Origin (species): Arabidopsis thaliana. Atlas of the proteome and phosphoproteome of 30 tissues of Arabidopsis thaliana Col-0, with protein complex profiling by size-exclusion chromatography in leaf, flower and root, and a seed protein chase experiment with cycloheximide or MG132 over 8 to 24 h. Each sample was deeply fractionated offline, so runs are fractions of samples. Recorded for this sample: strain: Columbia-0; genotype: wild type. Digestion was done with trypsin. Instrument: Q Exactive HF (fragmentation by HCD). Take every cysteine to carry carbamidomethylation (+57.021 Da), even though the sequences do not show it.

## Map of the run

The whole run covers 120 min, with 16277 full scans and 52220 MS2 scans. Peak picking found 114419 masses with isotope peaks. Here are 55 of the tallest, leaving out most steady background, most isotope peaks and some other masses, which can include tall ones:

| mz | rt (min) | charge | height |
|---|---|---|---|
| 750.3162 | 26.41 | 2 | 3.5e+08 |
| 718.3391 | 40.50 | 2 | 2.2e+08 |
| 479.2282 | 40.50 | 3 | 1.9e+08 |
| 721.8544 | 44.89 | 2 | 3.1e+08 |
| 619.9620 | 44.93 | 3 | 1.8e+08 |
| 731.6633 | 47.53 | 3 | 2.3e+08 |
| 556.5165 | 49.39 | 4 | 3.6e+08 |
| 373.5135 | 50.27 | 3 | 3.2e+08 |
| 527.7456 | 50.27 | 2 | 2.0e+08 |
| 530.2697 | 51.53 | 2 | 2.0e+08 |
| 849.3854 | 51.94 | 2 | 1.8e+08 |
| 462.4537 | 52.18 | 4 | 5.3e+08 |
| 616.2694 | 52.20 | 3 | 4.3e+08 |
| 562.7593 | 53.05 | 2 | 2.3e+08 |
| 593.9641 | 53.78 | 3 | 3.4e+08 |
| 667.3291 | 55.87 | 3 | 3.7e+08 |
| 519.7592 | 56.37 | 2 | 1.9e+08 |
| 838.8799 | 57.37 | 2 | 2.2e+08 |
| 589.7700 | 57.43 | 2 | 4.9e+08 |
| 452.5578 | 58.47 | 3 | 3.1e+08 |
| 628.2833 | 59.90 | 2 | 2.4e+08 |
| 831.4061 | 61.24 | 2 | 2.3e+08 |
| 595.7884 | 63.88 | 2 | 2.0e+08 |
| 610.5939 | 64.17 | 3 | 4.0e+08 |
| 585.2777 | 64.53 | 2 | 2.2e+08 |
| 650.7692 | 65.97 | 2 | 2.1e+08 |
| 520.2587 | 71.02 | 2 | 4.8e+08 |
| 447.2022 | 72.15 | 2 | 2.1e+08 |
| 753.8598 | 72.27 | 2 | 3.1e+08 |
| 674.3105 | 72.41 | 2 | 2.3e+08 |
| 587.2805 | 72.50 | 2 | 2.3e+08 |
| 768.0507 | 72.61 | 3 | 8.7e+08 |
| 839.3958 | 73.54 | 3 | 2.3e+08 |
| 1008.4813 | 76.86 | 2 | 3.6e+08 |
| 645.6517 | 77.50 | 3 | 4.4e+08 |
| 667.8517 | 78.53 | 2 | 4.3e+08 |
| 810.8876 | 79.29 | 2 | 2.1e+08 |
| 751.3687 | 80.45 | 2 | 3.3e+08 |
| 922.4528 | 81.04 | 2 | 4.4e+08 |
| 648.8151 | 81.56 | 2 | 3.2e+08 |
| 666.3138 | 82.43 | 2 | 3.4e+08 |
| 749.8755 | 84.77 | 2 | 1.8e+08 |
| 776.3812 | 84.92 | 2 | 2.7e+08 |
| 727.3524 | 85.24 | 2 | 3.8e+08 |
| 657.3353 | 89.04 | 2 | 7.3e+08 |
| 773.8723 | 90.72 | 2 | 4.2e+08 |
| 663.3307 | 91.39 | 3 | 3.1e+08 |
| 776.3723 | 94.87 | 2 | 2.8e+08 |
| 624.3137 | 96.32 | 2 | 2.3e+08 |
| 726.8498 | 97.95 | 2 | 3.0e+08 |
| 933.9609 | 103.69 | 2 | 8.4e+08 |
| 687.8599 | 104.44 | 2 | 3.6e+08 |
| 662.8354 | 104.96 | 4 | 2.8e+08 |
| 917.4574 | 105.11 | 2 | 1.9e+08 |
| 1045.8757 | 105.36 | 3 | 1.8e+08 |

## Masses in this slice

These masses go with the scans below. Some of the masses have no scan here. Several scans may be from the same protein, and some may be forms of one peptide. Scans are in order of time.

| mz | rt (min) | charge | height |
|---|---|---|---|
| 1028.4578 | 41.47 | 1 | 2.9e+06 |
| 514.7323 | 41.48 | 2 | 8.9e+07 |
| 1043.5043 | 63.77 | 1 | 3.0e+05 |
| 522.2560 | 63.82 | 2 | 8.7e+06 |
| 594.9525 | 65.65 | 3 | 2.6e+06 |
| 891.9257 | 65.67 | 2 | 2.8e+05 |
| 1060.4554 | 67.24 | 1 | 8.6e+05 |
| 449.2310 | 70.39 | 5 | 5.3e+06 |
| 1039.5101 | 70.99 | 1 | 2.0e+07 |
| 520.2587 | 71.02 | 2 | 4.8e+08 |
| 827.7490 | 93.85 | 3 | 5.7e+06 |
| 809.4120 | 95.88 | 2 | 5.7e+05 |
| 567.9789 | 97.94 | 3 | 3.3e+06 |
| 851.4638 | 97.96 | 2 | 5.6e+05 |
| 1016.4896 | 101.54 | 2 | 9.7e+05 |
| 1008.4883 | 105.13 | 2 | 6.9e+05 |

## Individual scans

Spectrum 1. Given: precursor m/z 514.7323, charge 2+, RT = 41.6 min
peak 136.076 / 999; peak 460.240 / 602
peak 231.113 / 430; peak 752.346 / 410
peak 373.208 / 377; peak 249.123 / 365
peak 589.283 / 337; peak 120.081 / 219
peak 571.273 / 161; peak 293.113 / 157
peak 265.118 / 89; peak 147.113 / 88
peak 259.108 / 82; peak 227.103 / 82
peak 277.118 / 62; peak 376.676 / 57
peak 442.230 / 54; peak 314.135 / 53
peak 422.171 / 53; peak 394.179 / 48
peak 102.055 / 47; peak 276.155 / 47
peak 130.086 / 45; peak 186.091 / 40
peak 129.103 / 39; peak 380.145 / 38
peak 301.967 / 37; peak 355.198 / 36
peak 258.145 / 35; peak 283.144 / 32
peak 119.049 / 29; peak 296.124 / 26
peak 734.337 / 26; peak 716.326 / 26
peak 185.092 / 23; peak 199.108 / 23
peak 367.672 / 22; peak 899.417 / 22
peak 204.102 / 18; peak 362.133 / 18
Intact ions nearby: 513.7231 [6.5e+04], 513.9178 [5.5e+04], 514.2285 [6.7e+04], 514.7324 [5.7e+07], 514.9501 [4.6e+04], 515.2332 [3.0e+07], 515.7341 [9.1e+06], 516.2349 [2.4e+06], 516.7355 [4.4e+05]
Identified fragments: immonium Y 136.08; y4 460.24; y6 752.35; y3 373.21; a2 249.12; y5 589.28; immonium F 120.08; y5-H2O 571.27; int. YE 293.11; int. YE-CO 265.12; y1 147.11; b2-H2O 259.11; int. PE 227.10; b2 277.12; y6++ 376.68; y4-H2O 442.23; int. ESP 314.14; b3-H2O 422.17; a1 102.06; y2 276.16; y1-NH3 130.09; y1-H2O 129.10; int. YES 380.15; y3-H2O 355.20; y2-H2O 258.15; int. ESP-H2O 296.12; y6-H2O 734.34; int. SP 185.09; int. PE-CO 199.11; y6-H2O++ 367.67; y7 899.42; int. YES-H2O 362.13
Call: EFYESPEK
How sure: 99%
Other candidates: n/a

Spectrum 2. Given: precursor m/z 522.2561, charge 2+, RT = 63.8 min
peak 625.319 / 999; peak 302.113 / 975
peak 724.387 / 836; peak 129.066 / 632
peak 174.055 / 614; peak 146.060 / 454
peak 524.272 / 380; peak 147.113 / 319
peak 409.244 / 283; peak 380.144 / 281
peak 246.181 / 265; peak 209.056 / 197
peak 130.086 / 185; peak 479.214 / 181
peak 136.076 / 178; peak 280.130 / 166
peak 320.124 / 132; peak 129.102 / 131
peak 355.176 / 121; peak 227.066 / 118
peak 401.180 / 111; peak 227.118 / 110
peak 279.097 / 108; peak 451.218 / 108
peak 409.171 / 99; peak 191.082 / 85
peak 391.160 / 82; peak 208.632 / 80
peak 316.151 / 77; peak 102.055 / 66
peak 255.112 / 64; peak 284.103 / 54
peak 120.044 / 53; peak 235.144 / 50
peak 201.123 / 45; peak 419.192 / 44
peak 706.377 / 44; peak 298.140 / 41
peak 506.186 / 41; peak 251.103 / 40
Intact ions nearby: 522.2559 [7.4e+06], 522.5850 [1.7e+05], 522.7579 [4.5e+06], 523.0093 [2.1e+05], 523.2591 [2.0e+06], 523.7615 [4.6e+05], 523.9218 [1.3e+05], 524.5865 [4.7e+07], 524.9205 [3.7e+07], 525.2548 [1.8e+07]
Identified fragments: y5 625.32; b2-H2O 302.11; y6 724.39; y4 524.27; y1 147.11; y3 409.24; int. TDY 380.14; y2 246.18; y1-NH3 130.09; int. VTDY 479.21; immonium Y 136.08; b2 320.12; y1-H2O 129.10; b3-H2O 401.18; int. DY 279.10; int. VTD 316.15; a1 102.06; int. VT 201.12; b3 419.19; y6-H2O 706.38; int. VTD-H2O 298.14; int. DY-CO 251.10
Call: EW(kyn)VTDYVK
How sure: 90%
Other candidates: n/a

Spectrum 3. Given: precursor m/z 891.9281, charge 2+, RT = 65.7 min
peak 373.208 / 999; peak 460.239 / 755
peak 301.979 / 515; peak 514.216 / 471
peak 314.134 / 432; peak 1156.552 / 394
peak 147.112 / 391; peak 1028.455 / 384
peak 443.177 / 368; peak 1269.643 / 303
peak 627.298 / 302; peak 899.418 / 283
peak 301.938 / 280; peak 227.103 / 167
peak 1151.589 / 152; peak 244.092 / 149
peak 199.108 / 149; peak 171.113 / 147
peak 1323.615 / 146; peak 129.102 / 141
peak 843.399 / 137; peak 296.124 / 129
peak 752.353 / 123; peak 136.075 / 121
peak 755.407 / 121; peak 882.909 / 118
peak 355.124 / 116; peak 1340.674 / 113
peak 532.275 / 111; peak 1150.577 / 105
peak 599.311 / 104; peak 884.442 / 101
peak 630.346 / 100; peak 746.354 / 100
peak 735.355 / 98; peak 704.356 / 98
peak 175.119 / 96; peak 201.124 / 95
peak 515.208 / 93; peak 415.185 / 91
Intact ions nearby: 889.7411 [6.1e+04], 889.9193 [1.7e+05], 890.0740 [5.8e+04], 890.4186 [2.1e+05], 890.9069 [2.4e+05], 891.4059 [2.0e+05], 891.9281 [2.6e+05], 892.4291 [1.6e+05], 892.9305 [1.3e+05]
Against scan 1, this peptide measures about 754.39 Da heavier. Recurring here: that scan's y1, y3, y4, y6 and y7.
Identified fragments: y3 373.21; y4 460.24; b5 514.22; b3 314.13; y9 1156.55; y1 147.11; y8 1028.46; b4 443.18; y10 1269.64; b6 627.30; y7 899.42; int. PE 227.10; b2 199.11; a2 171.11; b11 1323.62; y1-H2O 129.10; y14++ 843.40; b3-H2O 296.12; y6 752.35; immonium Y 136.08; b7 755.41; parent-H2O++ 882.91; y11 1340.67; b8 884.44; y12++ 735.36; a4 415.19
Call: PTDEALKEFYESPEK
How sure: 99%
Other candidates: n/a

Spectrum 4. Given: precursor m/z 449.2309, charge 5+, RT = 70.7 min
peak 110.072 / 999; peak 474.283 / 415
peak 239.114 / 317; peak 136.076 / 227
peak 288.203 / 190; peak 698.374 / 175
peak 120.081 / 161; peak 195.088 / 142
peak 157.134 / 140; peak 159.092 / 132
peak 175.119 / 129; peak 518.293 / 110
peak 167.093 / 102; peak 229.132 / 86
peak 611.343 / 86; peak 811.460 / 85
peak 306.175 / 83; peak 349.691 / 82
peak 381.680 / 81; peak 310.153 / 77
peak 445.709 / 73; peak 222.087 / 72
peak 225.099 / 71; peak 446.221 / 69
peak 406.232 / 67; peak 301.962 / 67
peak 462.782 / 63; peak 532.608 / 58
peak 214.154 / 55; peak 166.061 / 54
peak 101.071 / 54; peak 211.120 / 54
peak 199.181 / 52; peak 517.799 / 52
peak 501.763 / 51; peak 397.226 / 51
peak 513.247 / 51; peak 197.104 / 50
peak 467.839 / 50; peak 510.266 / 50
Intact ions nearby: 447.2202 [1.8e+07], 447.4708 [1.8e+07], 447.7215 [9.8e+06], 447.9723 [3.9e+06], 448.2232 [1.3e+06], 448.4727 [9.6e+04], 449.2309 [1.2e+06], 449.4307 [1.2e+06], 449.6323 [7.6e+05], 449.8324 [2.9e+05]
Identified fragments: immonium H 110.07; y3 474.28; b2 239.11; immonium Y 136.08; y2 288.20; y5 698.37; immonium W 159.09; y1 175.12; y8-NH3++ 518.29; y3-NH3++ 229.13; y4 611.34; y6 811.46; y4++ 306.18; y5++ 349.69; b7++ 381.68; b3 310.15; b9++ 445.71; int. SH 225.10; y6++ 406.23; y13+++ 532.61; immonium Q 101.07; a2 211.12; y8-H2O++ 517.80; y9+++ 397.23; int. SH-CO 197.10; b5 510.27
Call: THAISHDAGYHQLISHWLR
How sure: 99%
Other candidates: n/a

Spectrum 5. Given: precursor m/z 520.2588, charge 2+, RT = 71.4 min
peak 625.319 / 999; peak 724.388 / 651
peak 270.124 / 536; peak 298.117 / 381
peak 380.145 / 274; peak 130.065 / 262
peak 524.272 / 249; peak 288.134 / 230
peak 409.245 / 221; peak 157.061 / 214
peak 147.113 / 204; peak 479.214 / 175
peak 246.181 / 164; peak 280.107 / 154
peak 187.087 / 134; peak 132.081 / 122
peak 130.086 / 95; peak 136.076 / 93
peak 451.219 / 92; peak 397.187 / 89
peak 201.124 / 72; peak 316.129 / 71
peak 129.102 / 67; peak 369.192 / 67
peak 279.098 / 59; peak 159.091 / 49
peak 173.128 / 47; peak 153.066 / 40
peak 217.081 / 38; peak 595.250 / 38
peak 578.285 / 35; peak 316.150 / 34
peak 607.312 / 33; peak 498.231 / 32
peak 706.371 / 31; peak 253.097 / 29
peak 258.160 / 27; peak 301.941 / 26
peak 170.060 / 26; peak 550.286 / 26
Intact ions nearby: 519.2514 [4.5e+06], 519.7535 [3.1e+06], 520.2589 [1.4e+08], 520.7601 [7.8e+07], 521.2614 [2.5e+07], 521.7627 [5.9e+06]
Against scan 2, the neutral mass is about 3.99 Da lighter. Shared peaks include scan 2's y1, y2, y3, y4, y5 and y6. Moved by the same mass: that scan's b2 to 316.13.
Identified fragments: y5 625.32; y6 724.39; b2-H2O 298.12; int. TDY 380.15; y4 524.27; a2 288.13; y3 409.25; y1 147.11; int. VTDY 479.21; y2 246.18; y1-NH3 130.09; immonium Y 136.08; b3-H2O 397.19; int. VT 201.12; b2 316.13; y1-H2O 129.10; int. DY 279.10; immonium W 159.09; int. VT-CO 173.13; int. TD 217.08; int. VTD 316.15; y5-H2O 607.31; b4-H2O 498.23; y6-H2O 706.37
Call: EWVTDYVK
How sure: 99%
Other candidates: n/a

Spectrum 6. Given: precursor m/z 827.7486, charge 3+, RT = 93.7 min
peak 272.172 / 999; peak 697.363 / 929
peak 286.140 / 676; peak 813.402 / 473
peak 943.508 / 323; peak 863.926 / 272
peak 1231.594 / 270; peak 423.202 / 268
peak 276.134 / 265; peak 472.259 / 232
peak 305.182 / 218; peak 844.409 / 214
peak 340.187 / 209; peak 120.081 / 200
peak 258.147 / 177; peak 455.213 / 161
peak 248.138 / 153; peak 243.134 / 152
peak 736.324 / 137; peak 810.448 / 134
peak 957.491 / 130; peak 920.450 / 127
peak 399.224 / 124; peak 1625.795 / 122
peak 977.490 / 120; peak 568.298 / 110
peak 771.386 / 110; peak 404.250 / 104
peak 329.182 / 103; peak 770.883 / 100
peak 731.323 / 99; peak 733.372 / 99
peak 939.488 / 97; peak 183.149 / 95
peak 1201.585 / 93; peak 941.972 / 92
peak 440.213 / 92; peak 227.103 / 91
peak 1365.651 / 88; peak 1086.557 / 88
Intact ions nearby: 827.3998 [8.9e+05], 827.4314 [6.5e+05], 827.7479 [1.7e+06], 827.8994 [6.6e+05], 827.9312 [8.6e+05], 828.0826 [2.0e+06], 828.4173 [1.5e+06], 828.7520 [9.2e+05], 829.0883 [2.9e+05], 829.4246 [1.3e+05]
Identified fragments: b3 286.14; y14++ 813.40; y15++ 863.93; y3 305.18; immonium F 120.08; a3 258.15; b4 399.22; y14 1625.80; y18++ 977.49; y4 404.25; int. AGVT 329.18; y17++ 941.97
Call: DGLLEAGVTPYNGFTYEHIVGTK
How sure: 90%
Other candidates: n/a
Probable second peptide in the scan: QFFPDVAIGYEDPR, charge 2, m/z 827.40; its peaks: y2 272.17; b2 276.13; b3 423.20; y6 736.32; y8 920.45; y11 1231.59

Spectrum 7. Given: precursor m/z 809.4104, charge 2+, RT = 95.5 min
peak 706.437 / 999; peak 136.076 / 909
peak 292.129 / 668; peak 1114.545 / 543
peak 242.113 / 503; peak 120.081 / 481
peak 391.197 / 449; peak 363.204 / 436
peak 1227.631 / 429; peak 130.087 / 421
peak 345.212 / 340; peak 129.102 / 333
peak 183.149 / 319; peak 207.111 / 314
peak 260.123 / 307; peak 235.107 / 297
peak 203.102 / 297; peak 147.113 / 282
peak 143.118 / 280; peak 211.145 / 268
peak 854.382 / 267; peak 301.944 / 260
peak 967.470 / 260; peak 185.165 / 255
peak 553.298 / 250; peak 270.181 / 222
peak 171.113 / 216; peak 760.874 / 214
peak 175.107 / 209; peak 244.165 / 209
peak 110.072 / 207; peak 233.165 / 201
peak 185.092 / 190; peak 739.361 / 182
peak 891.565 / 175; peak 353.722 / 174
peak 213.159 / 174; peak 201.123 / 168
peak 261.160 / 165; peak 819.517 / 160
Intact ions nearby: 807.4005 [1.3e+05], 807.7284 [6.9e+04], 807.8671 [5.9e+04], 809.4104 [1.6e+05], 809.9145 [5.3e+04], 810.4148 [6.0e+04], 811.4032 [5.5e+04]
Identified fragments: immonium Y 136.08; b3 292.13; y10 1114.55; immonium F 120.08; b4 391.20; a4 363.20; y11 1227.63; y1-NH3 130.09; y1-H2O 129.10; a2 207.11; b2 235.11; y1 147.11; y8 854.38; y9 967.47; int. VI-CO 185.17; y5 553.30; int. GVI 270.18; int. IF-CO 233.17; y7 739.36; int. VI 213.16; int. IF 261.16
Call: AYGVIFLDAN(deam)GVSYK
How sure: 98%
Other candidates: n/a

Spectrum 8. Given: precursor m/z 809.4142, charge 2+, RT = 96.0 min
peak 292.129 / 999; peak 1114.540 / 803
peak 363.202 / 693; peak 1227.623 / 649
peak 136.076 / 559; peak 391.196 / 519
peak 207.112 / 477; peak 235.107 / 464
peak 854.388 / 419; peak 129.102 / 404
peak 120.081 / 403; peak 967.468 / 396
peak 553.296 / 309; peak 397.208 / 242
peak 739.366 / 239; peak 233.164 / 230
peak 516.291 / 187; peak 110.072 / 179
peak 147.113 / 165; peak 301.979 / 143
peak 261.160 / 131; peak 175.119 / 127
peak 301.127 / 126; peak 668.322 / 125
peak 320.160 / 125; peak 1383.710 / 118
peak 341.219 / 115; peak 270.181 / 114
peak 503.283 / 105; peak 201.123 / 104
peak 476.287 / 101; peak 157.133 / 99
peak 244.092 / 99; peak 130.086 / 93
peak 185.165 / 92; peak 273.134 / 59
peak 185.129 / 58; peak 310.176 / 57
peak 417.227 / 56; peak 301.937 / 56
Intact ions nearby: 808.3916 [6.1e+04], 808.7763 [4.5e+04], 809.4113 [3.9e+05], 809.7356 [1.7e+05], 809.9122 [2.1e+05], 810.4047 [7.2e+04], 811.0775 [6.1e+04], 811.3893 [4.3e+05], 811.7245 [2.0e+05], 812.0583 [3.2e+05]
The same precursor as scan 7. Shared peaks include that scan's b4, y1, y5, y7, y8, y9, y10 and y11.
Identified fragments: b3 292.13; y10 1114.54; a4 363.20; y11 1227.62; immonium Y 136.08; b4 391.20; a2 207.11; b2 235.11; y8 854.39; y1-H2O 129.10; immonium F 120.08; y9 967.47; y5 553.30; y3 397.21; y7 739.37; int. IF-CO 233.16; y1 147.11; int. IF 261.16; y6 668.32; int. YGV 320.16; y13 1383.71; int. GVI 270.18; int. AN(deam)G 244.09; y1-NH3 130.09; y2 310.18
Call: AYGVIFLDAN(deam)GVSYK
How sure: 99%
Other candidates: n/a

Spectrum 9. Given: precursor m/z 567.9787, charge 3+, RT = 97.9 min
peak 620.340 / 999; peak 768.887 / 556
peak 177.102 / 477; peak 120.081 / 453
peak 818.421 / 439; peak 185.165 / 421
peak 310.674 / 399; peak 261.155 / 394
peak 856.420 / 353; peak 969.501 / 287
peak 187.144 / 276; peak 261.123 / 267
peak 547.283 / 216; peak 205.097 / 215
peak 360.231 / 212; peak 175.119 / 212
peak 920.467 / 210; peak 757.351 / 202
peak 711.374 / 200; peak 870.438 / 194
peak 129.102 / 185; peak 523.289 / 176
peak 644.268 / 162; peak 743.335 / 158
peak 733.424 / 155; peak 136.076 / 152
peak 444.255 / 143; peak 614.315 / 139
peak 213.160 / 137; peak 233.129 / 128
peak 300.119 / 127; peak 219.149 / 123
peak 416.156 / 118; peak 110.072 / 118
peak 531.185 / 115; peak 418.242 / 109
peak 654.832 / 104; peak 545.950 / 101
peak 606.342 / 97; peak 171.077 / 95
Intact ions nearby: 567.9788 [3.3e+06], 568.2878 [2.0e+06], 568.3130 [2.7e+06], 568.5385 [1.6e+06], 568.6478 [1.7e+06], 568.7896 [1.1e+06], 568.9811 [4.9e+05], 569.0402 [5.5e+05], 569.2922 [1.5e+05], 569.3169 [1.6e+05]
Identified fragments: y5 620.34; a2 185.17; y5++ 310.67; y2 261.16; b7 856.42; b8 969.50; int. PY 261.12; y1-H2O 129.10; y4 523.29; b6 743.34; y6 733.42; immonium Y 136.08; b2 213.16; int. PY-CO 233.13; int. DYH 416.16; immonium H 110.07; int. DYHD 531.19; y10++ 606.34
Call: VLDYHDLLLPYVNK
How sure: 99%
Other candidates: n/a

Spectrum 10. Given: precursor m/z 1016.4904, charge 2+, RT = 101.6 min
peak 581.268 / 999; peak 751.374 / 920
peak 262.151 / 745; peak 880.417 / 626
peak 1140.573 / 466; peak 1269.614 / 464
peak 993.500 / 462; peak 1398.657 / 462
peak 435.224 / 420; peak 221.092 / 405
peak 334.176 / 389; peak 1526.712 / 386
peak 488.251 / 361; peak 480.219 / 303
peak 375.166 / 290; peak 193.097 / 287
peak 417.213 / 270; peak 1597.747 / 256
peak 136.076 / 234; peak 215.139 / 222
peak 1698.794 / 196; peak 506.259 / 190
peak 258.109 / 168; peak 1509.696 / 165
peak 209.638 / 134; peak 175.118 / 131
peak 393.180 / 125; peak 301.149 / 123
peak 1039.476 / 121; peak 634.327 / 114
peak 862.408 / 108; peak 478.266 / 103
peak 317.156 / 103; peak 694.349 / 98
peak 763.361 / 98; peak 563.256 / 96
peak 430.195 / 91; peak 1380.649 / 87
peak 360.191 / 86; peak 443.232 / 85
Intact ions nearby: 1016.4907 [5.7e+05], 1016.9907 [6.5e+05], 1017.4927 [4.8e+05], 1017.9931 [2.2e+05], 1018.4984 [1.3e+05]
Identified fragments: y4 581.27; y6 751.37; y2 262.15; y7 880.42; y9 1140.57; y10 1269.61; y8 993.50; y11 1398.66; b4 435.22; b2 221.09; b3 334.18; y12 1526.71; b5-H2O 488.25; y3 480.22; a2 193.10; b4-H2O 417.21; y13 1597.75; immonium Y 136.08; int. IT 215.14; y14 1698.79; b5 506.26; int. QE 258.11; y12-NH3 1509.70; y1 175.12; int. TAQ 301.15; b9 1039.48; y7-H2O 862.41; a5 478.27; y5 694.35; b7 763.36; y4-H2O 563.26; int. TAQE 430.20; y11-H2O 1380.65
Call: GYITAQEEFLEGITW(diox)SR
How sure: 90%
Other candidates: n/a

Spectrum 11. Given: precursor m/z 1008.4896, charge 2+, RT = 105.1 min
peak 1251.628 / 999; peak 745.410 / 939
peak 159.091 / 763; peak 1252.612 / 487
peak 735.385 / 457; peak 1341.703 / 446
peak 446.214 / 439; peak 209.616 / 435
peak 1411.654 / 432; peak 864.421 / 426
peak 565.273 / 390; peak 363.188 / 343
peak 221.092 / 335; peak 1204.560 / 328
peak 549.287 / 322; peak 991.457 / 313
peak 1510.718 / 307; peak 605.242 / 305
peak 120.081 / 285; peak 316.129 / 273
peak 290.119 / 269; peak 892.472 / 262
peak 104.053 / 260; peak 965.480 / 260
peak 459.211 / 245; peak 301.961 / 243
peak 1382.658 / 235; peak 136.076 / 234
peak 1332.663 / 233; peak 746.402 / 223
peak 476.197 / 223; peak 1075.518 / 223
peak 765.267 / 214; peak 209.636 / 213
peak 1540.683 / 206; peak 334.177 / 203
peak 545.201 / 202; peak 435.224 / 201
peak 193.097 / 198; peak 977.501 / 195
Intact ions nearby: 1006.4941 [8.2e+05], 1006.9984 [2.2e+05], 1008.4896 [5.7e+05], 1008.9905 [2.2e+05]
Against scan 10, the neutral mass is about 16.00 Da lighter. Shared peaks include scan 10's b2, b3 and b4. Moved by the same mass: scan 10's y4 to 565.27, y6 to 735.39, y7 to 864.42, y8 to 977.50, y11 to 1382.66.
Identified fragments: immonium W 159.09; y6 735.39; y3-H2O 446.21; y7 864.42; y4 565.27; b2 221.09; y12 1510.72; immonium F 120.08; y11 1382.66; immonium Y 136.08; b3 334.18; b4 435.22; a2 193.10; y8 977.50
Call: GYITAQEEFLEGITW(ox)SR
How sure: 70%
Other candidates: n/a

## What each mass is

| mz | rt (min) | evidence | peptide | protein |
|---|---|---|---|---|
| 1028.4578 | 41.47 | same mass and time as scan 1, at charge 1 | EFYESPEK | LOX2 |
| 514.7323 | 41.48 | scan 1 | EFYESPEK | LOX2 |
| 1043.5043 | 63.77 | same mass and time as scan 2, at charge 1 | EW(kyn)VTDYVK | LOX2 |
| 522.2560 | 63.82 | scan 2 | EW(kyn)VTDYVK | LOX2 |
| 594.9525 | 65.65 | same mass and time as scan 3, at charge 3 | PTDEALKEFYESPEK | LOX2 |
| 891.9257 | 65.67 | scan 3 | PTDEALKEFYESPEK | LOX2 |
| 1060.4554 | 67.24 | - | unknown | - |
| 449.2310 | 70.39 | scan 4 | THAISHDAGYHQLISHWLR | LOX2 |
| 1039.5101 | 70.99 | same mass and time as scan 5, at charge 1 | EWVTDYVK | LOX2 |
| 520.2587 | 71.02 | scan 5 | EWVTDYVK | LOX2 |
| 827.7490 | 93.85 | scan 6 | DGLLEAGVTPYNGFTYEHIVGTK | Glucose-methanol-choline oxidoreductase N-terminal domain-containing protein (A0A5S9XLF4) |
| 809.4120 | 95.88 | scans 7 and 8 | AYGVIFLDAN(deam)GVSYK | Glucose-methanol-choline oxidoreductase N-terminal domain-containing protein (A0A5S9XLF4) |
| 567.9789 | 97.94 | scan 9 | VLDYHDLLLPYVNK | LOX2 |
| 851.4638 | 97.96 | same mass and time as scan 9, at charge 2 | VLDYHDLLLPYVNK | LOX2 |
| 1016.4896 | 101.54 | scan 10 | GYITAQEEFLEGITW(diox)SR | LOX2 |
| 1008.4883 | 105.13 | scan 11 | GYITAQEEFLEGITW(ox)SR (uncertain) | LOX2, if the peptide is right |

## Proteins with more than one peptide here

- Scans 1, 2, 3, 4, 5, 9 and 10: 6 peptides of Lipoxygenase 2, chloroplastic (LOX2, P38418). These scans cover residues 77-93, 463-476, 539-557, 679-686 and 776-790 of its 896 residues. Scan 11 may belong here too.
- Scans 6, 7 and 8: 2 peptides of Glucose-methanol-choline oxidoreductase N-terminal domain-containing protein (At3g56060, A0A5S9XLF4). These scans cover residues 176-198 and 248-262 of its 577 residues.